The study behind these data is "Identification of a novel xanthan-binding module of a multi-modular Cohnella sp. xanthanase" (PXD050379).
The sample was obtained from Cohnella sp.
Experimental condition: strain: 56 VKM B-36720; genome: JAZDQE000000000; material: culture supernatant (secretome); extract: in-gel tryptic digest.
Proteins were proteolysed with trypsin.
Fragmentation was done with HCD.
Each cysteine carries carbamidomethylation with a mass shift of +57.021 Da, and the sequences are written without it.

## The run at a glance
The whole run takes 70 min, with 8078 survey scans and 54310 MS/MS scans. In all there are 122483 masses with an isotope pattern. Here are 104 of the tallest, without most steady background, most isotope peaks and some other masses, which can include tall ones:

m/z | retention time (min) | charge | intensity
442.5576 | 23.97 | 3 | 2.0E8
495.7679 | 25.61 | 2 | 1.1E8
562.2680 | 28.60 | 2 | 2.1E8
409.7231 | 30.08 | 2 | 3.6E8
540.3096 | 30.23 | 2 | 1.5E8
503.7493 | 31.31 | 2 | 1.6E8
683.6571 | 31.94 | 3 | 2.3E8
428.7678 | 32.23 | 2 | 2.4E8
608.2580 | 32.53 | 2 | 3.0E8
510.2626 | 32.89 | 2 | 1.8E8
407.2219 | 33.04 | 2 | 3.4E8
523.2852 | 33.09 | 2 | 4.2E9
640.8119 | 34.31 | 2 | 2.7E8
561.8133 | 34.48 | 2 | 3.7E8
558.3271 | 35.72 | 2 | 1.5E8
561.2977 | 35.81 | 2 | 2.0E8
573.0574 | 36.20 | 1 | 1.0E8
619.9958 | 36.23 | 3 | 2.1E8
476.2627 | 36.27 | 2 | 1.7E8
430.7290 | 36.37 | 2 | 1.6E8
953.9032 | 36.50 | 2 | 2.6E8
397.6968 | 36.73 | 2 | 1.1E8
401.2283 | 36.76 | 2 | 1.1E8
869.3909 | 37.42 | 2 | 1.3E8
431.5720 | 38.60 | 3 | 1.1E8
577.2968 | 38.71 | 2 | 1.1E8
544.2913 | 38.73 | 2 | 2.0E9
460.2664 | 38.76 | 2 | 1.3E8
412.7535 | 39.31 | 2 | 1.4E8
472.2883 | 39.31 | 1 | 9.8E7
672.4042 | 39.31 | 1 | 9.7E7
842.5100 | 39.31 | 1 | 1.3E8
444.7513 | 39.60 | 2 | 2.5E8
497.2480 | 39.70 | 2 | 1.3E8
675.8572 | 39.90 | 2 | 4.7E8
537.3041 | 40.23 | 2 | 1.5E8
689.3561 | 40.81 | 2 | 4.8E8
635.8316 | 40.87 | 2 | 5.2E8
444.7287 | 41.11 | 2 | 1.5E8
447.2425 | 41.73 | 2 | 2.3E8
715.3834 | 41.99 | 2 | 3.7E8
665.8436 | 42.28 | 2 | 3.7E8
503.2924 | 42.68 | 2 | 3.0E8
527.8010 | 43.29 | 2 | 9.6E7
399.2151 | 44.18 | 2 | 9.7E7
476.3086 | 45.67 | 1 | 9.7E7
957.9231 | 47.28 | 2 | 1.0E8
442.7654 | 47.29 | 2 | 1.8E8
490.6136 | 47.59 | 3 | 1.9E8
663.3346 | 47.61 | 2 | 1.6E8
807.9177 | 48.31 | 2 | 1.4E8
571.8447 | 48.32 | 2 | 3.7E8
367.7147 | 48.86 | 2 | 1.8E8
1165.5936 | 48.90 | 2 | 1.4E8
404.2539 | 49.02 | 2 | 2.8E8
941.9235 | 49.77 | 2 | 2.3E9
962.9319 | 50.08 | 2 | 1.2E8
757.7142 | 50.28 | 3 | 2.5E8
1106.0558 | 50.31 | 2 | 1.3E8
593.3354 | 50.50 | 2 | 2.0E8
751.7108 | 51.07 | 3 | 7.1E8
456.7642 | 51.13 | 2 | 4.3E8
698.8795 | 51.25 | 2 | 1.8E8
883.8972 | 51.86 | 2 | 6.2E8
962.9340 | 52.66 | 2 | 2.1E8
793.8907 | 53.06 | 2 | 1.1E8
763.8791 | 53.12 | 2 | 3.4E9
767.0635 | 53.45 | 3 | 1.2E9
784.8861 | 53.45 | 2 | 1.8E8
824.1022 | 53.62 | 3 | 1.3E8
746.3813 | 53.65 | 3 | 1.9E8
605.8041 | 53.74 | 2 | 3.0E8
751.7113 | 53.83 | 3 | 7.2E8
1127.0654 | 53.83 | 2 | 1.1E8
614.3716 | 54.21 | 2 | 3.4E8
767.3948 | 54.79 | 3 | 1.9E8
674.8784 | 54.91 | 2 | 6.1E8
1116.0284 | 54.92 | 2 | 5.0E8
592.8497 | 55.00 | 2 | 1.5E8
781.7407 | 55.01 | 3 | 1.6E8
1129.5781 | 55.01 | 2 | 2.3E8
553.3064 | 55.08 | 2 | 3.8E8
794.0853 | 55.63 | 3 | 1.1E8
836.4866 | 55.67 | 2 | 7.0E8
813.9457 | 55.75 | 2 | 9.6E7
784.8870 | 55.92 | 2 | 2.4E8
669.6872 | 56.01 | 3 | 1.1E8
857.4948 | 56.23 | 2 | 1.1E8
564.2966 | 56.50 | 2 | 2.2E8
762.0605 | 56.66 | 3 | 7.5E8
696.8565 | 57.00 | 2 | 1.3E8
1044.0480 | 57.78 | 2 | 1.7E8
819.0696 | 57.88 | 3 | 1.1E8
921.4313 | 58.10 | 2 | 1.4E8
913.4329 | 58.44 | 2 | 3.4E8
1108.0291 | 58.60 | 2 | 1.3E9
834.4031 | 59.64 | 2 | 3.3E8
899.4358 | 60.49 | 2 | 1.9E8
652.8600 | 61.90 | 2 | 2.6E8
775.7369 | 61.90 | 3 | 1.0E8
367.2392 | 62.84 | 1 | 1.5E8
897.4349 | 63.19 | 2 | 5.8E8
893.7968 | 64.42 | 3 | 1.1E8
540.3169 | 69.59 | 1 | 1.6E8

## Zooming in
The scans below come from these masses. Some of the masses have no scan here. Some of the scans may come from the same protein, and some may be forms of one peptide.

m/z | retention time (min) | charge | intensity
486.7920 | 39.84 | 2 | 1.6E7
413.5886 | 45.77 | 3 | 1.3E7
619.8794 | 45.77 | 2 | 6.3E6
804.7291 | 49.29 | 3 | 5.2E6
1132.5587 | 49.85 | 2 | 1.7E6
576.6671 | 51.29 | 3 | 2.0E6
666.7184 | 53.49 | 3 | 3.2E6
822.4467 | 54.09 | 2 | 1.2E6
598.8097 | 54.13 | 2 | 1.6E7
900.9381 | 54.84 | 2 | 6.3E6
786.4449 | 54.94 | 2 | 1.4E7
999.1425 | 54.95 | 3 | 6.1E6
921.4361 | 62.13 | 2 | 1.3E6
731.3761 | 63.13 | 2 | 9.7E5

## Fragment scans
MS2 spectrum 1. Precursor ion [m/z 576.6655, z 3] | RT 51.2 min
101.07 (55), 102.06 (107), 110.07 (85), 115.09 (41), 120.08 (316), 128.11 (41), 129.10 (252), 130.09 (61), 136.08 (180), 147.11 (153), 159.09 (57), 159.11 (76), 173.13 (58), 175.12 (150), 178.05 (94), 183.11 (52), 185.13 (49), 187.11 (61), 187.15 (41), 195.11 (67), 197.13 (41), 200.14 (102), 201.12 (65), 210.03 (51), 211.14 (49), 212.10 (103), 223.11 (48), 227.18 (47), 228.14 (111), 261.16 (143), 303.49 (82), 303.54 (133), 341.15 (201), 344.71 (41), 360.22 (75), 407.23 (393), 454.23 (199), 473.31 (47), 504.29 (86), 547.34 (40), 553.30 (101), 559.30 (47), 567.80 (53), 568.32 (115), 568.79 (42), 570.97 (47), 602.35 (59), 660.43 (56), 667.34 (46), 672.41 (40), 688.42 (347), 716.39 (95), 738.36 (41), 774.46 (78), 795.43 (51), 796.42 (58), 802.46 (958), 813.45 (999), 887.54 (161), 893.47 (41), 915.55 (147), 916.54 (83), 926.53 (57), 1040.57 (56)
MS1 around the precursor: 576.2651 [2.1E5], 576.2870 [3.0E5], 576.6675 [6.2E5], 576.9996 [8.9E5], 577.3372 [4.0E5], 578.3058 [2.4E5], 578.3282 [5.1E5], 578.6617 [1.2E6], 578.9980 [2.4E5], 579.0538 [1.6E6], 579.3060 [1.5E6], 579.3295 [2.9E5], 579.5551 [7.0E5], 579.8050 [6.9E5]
Assignment: RIAYAINIPNELVNK
ID confidence: secure, 99%
What each peak is:
813.45	y7
802.46	b7
407.23	y7^2
688.42	b6
129.10	y1-H2O
341.15	int(PNE)
454.23	int(IPNE)
136.08	immonium Y
887.54	a8
147.11	y1
915.55	b8
261.16	y2
228.14	int(IN)
102.06	immonium E
212.10	int(PN)
200.14	int(IN-CO)
553.30	int(PNELV)
716.39	y6
504.29	b4
360.22	y3
130.09	y1-NH3
602.35	y5
796.42	y7-NH3
926.53	y8
1040.57	y9
211.14	int(IP)
185.13	int(IA)
473.31	y4
667.34	int(PNELVN)
344.71	b6^2

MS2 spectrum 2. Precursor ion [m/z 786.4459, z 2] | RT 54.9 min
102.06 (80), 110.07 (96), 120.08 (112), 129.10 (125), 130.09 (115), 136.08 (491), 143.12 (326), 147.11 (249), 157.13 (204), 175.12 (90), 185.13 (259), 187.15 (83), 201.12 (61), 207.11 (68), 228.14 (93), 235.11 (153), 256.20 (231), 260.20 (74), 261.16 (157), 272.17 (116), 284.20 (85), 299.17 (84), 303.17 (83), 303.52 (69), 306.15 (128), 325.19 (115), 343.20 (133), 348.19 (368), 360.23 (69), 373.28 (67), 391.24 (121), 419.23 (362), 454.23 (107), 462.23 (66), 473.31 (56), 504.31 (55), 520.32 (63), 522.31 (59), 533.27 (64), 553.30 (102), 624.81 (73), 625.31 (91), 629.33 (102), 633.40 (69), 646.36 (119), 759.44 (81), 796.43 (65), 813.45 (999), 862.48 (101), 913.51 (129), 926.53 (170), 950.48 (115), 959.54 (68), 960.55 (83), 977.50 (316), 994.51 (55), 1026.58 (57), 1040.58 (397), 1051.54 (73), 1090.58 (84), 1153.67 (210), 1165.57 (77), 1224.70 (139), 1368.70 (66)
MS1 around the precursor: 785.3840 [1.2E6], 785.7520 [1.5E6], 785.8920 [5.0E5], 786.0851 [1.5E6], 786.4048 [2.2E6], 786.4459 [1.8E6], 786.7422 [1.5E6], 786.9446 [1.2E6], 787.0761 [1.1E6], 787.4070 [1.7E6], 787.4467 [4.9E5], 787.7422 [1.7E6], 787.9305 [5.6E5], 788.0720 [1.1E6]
Against scan 1, the neutral mass is about 156.10 Da lighter. Shared peaks include that scan's y1, y2, y3, y4, y7, y8 and y9. Moved by the same mass: that scan's b4 to 348.19 (b3 here), b7 to 646.36 (b6 here), b8 to 759.44 (b7 here).
Assignment: IAYAINIPNELVNK
ID confidence: secure, 99%
What each peak is:
813.45	y7
136.08	immonium Y
1040.58	y9
348.19	b3
419.23	b4
185.13	b2
147.11	y1
1153.67	y10
157.13	a2
926.53	y8
261.16	y2
235.11	int(AY)
1224.70	y11
343.20	y3-NH3
306.15	int(AYA)
129.10	y1-H2O
391.24	a4
646.36	b6
130.09	y1-NH3
325.19	int(NIP)
454.23	int(IPNE)
629.33	b6-NH3
553.30	int(PNELV)
228.14	int(IN)
299.17	int(AIN)
759.44	b7
102.06	immonium E
360.23	y3
207.11	int(AY-CO)
462.23	int(YAIN)
796.43	y7-NH3
473.31	y4

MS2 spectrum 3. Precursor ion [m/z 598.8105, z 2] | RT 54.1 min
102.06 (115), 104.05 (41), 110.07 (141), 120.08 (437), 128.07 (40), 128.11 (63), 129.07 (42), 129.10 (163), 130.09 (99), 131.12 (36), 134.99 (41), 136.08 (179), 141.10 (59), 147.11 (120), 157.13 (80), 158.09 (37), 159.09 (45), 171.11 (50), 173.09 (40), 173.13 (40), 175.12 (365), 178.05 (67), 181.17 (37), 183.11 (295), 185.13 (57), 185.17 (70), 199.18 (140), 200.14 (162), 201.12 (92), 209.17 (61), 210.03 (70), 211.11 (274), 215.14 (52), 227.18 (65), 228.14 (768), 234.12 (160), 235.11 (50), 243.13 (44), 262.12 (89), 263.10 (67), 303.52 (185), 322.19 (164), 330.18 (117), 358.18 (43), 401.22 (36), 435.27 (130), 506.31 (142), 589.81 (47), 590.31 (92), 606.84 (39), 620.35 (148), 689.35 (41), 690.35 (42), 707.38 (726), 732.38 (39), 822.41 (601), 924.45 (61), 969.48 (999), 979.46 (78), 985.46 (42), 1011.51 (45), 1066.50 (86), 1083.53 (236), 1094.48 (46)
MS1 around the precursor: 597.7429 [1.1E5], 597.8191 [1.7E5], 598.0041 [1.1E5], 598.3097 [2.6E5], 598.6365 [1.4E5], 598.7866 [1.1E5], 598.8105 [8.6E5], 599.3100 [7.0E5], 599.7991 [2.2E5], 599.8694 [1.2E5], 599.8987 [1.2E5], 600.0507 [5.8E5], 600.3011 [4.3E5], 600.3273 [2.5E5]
Assignment: LNFDSNALFR
ID confidence: secure, 99%
What each peak is:
969.48	y8
228.14	b2
707.38	y6
822.41	y7
120.08	immonium F
175.12	y1
211.11	b2-NH3
1083.53	y9
322.19	y2
200.14	a2
234.12	int(NF-CO)
620.35	y5
506.31	y4
435.27	y3
262.12	int(NF)
1066.50	y9-NH3
157.13	int(AL-CO)
263.10	int(FD)
185.13	int(AL)
235.11	int(FD-CO)
589.81	precursor-H2O^2
358.18	b3-NH3
690.35	y6-NH3
158.09	y1-NH3

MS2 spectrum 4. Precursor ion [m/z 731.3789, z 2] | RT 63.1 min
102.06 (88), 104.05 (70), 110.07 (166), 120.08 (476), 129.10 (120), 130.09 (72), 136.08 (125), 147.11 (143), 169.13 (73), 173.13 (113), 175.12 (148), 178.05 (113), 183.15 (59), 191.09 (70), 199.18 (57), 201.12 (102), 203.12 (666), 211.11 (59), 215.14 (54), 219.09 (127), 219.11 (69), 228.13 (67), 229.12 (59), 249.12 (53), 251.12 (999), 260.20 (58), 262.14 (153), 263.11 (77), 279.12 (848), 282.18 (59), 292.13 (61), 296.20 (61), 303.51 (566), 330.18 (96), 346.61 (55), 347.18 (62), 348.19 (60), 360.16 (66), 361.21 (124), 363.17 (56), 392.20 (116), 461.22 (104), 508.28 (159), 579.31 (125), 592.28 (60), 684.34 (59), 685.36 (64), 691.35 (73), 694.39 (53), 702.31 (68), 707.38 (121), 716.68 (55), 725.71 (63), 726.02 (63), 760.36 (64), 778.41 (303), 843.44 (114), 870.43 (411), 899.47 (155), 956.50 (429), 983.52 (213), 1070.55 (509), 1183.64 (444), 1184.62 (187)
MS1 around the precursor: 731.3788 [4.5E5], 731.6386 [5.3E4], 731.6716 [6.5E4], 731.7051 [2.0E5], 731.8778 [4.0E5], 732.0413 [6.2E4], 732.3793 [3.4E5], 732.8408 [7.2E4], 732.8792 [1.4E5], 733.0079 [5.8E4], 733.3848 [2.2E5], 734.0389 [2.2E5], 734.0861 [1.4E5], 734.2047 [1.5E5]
Assignment: FMLSLYQAFVDK
ID confidence: secure, 99%
What each peak is:
251.12	a2
279.12	b2
1070.55	y9
120.08	immonium F
1183.64	y10
870.43	y7
983.52	y8
508.28	y4
262.14	y2
147.11	y1
136.08	immonium Y
579.31	y5
361.21	y3
129.10	y1-H2O
392.20	b3
173.13	int(LS-CO)
461.22	b4-H2O
201.12	int(LS)
130.09	y1-NH3
104.05	immonium M
292.13	int(YQ)
363.17	int(YQA)

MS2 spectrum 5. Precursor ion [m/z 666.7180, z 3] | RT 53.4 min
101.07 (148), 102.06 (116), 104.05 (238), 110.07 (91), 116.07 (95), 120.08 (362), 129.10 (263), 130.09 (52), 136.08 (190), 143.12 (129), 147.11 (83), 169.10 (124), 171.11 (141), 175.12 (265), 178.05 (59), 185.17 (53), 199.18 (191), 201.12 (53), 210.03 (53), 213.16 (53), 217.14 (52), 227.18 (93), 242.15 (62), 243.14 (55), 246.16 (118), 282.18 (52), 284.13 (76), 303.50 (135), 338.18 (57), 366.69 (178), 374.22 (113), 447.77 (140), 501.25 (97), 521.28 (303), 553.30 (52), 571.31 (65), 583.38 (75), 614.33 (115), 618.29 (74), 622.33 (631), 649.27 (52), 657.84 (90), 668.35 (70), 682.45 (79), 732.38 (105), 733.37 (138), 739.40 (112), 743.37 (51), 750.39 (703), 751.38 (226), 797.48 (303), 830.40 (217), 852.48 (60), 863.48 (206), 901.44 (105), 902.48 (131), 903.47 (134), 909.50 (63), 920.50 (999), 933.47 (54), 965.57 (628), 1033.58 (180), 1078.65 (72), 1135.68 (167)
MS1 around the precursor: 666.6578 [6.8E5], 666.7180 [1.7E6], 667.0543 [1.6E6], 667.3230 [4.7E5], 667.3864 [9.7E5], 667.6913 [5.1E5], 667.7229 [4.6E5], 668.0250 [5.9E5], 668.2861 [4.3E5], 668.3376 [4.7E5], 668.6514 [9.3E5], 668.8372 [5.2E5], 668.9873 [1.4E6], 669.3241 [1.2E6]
Assignment: IIKEVVDPAIGLQTFQAR
ID confidence: secure, 99%
What each peak is:
920.50	y8
750.39	y6
622.33	y5
965.57	b9
120.08	immonium F
797.48	b7
521.28	y4
175.12	y1
863.48	y7
199.18	a2
1033.58	y9
366.69	y6-H2O^2
1135.68	b11
101.07	immonium Q
171.11	int(IG)
447.77	b8^2
733.37	y6-NH3
903.47	y8-NH3
143.12	int(IG-CO)
169.10	int(PA)
246.16	y2
102.06	immonium E
374.22	y3
732.38	y6-H2O
227.18	b2
682.45	b6
284.13	int(DPA)
583.38	b5
1078.65	b10
242.15	int(LQ)
282.18	int(PAI)

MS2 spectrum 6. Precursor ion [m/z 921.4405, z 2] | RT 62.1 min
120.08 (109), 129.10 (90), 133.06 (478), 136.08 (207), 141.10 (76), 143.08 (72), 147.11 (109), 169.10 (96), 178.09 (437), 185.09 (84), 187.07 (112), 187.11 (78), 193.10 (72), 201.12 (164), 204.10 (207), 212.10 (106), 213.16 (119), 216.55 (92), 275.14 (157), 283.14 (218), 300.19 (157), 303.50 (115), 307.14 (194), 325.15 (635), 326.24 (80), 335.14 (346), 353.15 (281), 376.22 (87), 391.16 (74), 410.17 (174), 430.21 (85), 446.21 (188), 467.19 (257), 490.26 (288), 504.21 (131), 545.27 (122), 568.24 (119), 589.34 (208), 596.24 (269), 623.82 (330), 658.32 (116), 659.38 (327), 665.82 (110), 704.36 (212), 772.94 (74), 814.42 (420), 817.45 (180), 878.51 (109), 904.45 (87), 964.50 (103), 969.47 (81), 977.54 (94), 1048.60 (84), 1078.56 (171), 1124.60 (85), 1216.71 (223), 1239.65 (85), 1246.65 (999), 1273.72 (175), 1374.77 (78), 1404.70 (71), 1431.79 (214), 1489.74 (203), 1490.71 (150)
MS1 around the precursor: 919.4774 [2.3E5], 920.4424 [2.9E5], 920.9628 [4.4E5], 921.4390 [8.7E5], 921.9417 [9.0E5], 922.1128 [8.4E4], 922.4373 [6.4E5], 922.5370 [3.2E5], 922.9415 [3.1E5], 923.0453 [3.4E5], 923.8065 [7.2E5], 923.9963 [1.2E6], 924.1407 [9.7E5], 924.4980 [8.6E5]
Assignment: [Acetyl]-YFGGEPANFLDVGGGATK
ID confidence: probable, 85%
What each peak is:
1246.65	y13
325.15	a2
178.09	a1
335.14	b2-H2O
623.82	y13^2
490.26	y6
353.15	b2
596.24	b5
467.19	b4
283.14	int(PAN)
704.36	y8
589.34	y7
136.08	immonium Y
1489.74	y16
817.45	y9
410.17	b3
1078.56	y11
568.24	a5
658.32	int(PANFLD)
187.07	int(GE)
120.08	immonium F
147.11	y1
964.50	y10
169.10	int(PA)
129.10	y1-H2O
376.22	y4
430.21	int(PANF)
141.10	int(PA-CO)
391.16	int(FGGE)

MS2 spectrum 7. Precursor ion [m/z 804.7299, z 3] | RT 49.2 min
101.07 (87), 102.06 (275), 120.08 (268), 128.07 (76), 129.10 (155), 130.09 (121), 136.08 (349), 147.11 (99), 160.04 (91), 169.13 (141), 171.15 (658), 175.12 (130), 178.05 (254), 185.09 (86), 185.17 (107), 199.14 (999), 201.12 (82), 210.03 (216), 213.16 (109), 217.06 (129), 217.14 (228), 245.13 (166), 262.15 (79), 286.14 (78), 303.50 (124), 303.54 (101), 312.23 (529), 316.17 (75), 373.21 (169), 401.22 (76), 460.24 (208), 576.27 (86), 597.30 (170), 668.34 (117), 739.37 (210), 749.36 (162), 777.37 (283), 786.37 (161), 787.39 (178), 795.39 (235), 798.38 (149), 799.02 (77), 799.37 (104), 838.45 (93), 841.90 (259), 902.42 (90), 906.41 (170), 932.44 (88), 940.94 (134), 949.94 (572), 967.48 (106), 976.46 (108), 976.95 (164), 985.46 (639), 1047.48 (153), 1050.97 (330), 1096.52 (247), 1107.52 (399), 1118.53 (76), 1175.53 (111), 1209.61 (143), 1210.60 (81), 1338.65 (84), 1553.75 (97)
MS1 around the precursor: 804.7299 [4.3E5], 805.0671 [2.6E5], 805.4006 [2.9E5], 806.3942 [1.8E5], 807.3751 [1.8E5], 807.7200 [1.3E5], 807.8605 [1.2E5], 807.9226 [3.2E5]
Assignment: VVLMASEEGGTEIEEVAAHSPEK
ID confidence: secure, 99%
What each peak is:
199.14	b2
171.15	a2
985.46	y19^2
949.94	y18^2
312.23	b3
1107.52	y21^2
1050.97	y20^2
777.37	y15^2
102.06	immonium E
841.90	y16^2
1096.52	y10
217.14	int(LM-CO)
739.37	y7
460.24	y4
597.30	y5
906.41	y17^2
373.21	y3
245.13	int(LM)
129.10	y1-H2O
1209.61	y11
940.94	y18-H2O^2
130.09	y1-NH3
668.34	y6
213.16	int(VL)
976.46	y19-H2O^2
185.17	int(VL-CO)
967.48	y9
147.11	y1
1553.75	y15
838.45	y8
185.09	int(SP)
1338.65	y12
316.17	int(LMA)

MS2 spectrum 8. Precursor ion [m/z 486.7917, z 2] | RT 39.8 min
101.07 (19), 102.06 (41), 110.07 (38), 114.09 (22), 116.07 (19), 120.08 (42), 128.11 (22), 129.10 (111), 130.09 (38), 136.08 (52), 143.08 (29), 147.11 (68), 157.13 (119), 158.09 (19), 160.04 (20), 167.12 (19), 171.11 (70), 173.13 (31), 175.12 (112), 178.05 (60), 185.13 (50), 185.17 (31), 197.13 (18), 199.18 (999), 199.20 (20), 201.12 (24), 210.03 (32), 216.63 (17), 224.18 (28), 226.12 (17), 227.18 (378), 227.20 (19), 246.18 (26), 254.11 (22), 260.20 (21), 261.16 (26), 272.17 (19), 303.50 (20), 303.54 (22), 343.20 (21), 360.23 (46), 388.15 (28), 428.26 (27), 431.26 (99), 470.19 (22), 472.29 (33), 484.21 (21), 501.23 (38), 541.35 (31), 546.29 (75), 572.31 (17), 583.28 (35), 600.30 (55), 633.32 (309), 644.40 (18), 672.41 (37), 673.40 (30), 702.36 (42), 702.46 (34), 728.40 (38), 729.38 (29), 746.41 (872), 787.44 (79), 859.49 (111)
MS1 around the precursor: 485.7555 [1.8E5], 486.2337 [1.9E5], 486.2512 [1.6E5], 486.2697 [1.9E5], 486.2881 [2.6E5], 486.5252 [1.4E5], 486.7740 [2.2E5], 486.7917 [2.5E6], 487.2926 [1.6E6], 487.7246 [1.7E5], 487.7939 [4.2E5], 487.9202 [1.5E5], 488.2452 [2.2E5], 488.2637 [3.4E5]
Assignment: IILSDANVK
ID confidence: secure, 99%
What each peak is:
199.18	a2
746.41	y7
227.18	b2
633.32	y6
129.10	y1-H2O
859.49	y8
431.26	y4
546.29	y5
147.11	y1
360.23	y3
130.09	y1-NH3
728.40	y7-H2O
173.13	int(LS-CO)
729.38	y7-NH3
388.15	int(SDAN)
246.18	y2
201.12	int(LS)
343.20	y3-NH3

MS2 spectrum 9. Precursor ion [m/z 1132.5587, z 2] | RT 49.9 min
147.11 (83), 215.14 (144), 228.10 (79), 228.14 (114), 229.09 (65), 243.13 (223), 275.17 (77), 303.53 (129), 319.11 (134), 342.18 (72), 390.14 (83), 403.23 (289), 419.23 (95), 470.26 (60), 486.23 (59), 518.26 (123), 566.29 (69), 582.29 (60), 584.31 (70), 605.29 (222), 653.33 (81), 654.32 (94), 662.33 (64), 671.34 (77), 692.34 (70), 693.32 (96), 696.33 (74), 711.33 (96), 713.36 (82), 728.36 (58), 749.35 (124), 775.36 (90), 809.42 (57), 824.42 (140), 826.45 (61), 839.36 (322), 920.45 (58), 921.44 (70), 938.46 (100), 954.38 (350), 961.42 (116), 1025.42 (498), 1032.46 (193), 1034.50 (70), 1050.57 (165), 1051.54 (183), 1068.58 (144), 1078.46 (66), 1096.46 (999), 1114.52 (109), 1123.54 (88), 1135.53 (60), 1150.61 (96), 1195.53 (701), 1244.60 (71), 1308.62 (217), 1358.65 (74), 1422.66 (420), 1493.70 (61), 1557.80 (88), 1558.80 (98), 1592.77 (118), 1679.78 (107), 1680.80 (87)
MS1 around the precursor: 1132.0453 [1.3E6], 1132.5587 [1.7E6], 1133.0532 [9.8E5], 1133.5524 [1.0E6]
Assignment: EILNNSGLNIVAADSM[Oxidation]SDGAQK as its M+1 isotope
ID confidence: secure, 99%
What each peak is:
1096.46	y11
1195.53	y12
1025.42	y10
1422.66	y14
954.38	y9
839.36	y8
403.23	y4
243.13	b2
605.29	y6
1308.62	y13
1032.46	y11-CH4SO
1051.54	b10-NH3
1050.57	b10-H2O
215.14	a2
1068.58	b10
824.42	b8-NH3
518.26	y5
1592.77	y16
961.42	y10-CH4SO
228.14	int(LN)
1679.78	y17
938.46	b9-NH3
1150.61	b11-NH3
711.33	b7-NH3
654.32	b6-NH3
775.36	y8-CH4SO
1123.54	precursor-NH3^2
147.11	y1
653.33	b6-H2O
275.17	y2
671.34	b6
1358.65	y14-CH4SO
342.18	int(LNN)
584.31	b5
566.29	b5-H2O
1078.46	y11-H2O
229.09	int(NN)
470.26	b4
728.36	b7

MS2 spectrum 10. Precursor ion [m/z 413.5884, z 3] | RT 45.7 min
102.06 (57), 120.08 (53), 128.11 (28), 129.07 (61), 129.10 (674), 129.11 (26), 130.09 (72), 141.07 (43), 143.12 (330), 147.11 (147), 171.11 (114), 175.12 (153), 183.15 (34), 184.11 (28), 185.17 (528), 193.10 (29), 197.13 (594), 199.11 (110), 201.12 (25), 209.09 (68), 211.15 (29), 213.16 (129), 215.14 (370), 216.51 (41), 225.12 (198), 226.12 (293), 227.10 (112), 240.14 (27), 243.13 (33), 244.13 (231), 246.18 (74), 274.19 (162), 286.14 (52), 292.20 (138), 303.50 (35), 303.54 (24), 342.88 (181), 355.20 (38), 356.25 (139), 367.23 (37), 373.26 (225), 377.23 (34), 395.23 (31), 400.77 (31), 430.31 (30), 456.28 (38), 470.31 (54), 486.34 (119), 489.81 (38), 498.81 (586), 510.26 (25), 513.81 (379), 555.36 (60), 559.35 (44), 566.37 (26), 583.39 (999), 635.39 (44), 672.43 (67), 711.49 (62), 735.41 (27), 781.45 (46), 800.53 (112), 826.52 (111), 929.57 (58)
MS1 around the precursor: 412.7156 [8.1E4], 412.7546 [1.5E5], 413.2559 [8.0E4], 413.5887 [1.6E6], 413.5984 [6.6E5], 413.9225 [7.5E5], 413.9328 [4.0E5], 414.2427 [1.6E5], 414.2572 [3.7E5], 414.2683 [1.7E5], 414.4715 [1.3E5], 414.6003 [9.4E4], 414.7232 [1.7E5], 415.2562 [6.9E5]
Assignment: ELGLDKPLVVR
ID confidence: secure, 99%
What each peak is:
583.39	y5
498.81	y9^2
215.14	a2
143.12	int(LG-CO)
244.13	int(DK)
373.26	y3
225.12	b2-H2O
274.19	y2
175.12	y1
356.25	y6^2
292.20	y5^2
486.34	y4
171.11	int(LG)
826.52	y7
711.49	y6
555.36	y10^2
102.06	a1
470.31	y8^2
286.14	int(GLD)
489.81	y9-H2O^2
183.15	int(PL-CO)
243.13	b2
395.23	b4-H2O
211.15	int(PL)
735.41	b7-H2O
566.37	y5-NH3
129.11	immonium R
510.26	b5-H2O
Another precursor seems to contribute: LVPEKIEAIVK (3+, m/z 413.60): y1 147.11, b2 213.16, y2 246.18, y4 430.31, y5 559.35, y6 672.43, y7 800.53, y8 929.57

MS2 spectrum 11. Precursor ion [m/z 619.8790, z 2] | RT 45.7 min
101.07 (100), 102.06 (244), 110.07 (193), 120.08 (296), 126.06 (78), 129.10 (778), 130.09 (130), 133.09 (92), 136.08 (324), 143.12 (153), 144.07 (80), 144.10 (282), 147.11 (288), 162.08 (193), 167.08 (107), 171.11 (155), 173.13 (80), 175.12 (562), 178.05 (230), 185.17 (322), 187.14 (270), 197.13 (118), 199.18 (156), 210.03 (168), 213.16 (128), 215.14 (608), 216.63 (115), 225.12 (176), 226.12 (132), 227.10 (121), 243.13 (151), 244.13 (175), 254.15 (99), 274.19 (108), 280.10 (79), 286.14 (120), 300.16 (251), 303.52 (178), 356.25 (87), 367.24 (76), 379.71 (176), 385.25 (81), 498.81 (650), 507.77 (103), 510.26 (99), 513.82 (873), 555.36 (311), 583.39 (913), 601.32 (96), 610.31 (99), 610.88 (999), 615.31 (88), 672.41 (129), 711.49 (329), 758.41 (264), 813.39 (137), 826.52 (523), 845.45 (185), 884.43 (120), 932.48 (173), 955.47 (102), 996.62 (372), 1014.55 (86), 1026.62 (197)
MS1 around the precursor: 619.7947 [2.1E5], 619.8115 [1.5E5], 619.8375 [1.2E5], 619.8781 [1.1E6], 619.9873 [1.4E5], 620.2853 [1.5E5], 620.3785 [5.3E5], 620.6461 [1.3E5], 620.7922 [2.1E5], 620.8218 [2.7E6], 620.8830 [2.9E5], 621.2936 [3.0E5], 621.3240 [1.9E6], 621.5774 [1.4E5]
Same neutral mass as scan 10, at another charge and at about the same time. Shared peaks include that scan's y1, y2, y5, y6, y6^2, y7, y9^2 and y10^2.
Assignment: ELGLDKPLVVR
ID confidence: secure, 99%
What each peak is:
610.88	precursor-H2O^2
583.39	y5
498.81	y9^2
215.14	a2
175.12	y1
826.52	y7
996.62	y9
711.49	y6
185.17	int(LV-CO)
555.36	y10^2
300.16	b3
102.06	a1
225.12	b2-H2O
244.13	int(DK)
171.11	int(LG)
143.12	int(LG-CO)
243.13	b2
213.16	int(LV)
286.14	int(GLD)
274.19	y2
510.26	b5-H2O
356.25	y6^2

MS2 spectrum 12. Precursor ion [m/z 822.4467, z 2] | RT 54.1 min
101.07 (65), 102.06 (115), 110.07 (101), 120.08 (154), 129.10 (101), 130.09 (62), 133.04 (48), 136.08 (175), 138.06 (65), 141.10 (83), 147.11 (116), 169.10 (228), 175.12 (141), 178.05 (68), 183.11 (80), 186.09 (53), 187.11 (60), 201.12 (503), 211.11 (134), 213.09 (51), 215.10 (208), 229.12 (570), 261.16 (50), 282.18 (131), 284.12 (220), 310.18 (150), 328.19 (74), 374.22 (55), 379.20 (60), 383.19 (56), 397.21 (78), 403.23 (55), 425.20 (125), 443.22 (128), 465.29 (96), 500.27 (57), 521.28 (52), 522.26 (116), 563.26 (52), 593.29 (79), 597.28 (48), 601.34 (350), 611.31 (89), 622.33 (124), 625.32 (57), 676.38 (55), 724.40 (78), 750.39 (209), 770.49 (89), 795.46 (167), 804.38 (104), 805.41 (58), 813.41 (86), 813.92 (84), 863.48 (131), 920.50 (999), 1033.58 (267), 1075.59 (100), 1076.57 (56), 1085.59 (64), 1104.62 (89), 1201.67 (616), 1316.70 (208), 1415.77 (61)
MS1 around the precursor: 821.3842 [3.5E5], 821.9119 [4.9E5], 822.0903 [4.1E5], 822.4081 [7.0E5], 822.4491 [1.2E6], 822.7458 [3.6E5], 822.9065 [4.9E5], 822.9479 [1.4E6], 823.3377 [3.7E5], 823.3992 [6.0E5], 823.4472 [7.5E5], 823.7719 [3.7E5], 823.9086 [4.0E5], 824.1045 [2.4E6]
Against scan 5, this peptide measures about 354.25 Da lighter. Recurring here: that scan's y1, y3, y4, y5, y6, y7, y8 and y9. Moved by the same mass: that scan's b9 to 611.31 (b6 here), b10 to 724.40 (b7 here).
Assignment: EVVDPAIGLQTFQAR
ID confidence: secure, 99%
What each peak is:
920.50	y8
1201.67	y11
229.12	b2
201.12	a2
601.34	y11^2
1033.58	y9
169.10	int(PA)
284.12	int(DPA)
750.39	y6
215.10	int(VD)
1316.70	y12
120.08	immonium F
310.18	b3-H2O
175.12	y1
211.11	b2-H2O
282.18	int(PAI)
863.48	y7
443.22	b4
425.20	b4-H2O
622.33	y5
522.26	b5-H2O
102.06	a1
611.31	b6
1104.62	y10
813.92	precursor-NH3^2
141.10	int(PA-CO)
593.29	b6-H2O
724.40	b7
397.21	int(DPAI)
328.19	b3
101.07	immonium Q
1415.77	y13
187.11	int(VD-CO)
383.19	int(VDPA)
374.22	y3
521.28	y4
213.09	int(DP)

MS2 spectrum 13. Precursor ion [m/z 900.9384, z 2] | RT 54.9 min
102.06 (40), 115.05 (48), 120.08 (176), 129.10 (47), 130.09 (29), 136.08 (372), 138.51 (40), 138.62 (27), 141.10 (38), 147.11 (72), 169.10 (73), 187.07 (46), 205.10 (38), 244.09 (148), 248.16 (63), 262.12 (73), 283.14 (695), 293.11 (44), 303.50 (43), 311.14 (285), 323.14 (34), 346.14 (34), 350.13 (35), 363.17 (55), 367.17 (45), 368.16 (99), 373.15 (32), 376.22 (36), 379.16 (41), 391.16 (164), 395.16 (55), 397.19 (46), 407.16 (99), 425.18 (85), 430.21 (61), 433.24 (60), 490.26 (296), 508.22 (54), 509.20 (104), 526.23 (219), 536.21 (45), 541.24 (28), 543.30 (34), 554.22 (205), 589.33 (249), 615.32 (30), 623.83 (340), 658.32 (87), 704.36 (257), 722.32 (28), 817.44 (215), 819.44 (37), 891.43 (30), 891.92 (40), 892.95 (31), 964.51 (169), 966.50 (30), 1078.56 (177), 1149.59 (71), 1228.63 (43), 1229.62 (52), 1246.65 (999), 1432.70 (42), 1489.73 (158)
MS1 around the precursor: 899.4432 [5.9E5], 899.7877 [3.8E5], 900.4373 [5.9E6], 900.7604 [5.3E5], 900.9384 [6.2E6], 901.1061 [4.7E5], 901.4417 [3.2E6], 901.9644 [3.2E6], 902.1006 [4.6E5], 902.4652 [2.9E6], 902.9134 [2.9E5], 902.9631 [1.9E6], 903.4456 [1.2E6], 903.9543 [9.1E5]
Assignment: YFGGEPANFLDVGGGATK as its M+1 isotope
ID confidence: secure, 99%
What each peak is:
1246.65	y13
283.14	a2
136.08	immonium Y
623.83	y13^2
490.26	y6
311.14	b2
704.36	y8
589.33	y7
526.23	a5
817.44	y9
554.22	b5
1078.56	y11
120.08	immonium F
964.51	y10
391.16	int(FGGE)
1489.73	y16
244.09	int(GGE)
368.16	b3
658.32	int(PANFLD)
425.18	b4
262.12	int(NF)
169.10	int(PA)
147.11	y1
1149.59	y12
248.16	y2
430.21	int(PANF)
433.24	y5
1229.62	y13-NH3
115.05	int(GG)
129.10	y1-H2O
187.07	int(GE)
397.19	a4
536.21	b5-H2O
1228.63	y13-H2O
1432.70	y15
891.92	precursor-NH3^2
102.06	immonium E
141.10	int(PA-CO)
205.10	int(FG)
376.22	y4
543.30	int(PANFL)
615.32	y13-NH3^2
891.43	precursor-H2O^2
130.09	y1-NH3
722.32	b7

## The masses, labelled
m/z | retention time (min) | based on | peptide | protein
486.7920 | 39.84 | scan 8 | IILSDANVK | sucC
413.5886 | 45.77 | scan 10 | ELGLDKPLVVR | sucC
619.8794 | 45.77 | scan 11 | ELGLDKPLVVR | sucC
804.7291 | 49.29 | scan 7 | VVLMASEEGGTEIEEVAAHSPEK | sucC
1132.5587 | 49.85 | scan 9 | EILNNSGLNIVAADSM[Oxidation]SDGAQK as its M+1 isotope | sucC
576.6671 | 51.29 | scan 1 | RIAYAINIPNELVNK | sucC
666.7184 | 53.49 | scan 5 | IIKEVVDPAIGLQTFQAR | sucC
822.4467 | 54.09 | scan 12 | EVVDPAIGLQTFQAR | sucC
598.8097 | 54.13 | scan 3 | LNFDSNALFR | sucC
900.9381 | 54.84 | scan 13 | YFGGEPANFLDVGGGATK as its M+1 isotope | sucC
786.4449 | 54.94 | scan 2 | IAYAINIPNELVNK | sucC
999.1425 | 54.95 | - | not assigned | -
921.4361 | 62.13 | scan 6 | [Acetyl]-YFGGEPANFLDVGGGATK | sucC
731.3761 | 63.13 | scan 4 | FMLSLYQAFVDK | sucC

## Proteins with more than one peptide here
- Scans 1, 2, 3, 4, 5, 6, 7, 8, 9, 10, 11, 12 and 13: 11 peptides of Succinate--CoA ligase [ADP-forming] subunit beta (sucC, A0ABT6THP0, Cohnella hashimotonis). These scans cover residues 121-176, 180-191, 216-225, 278-295, 304-312, 338-348 and 359-380 of its 386 residues.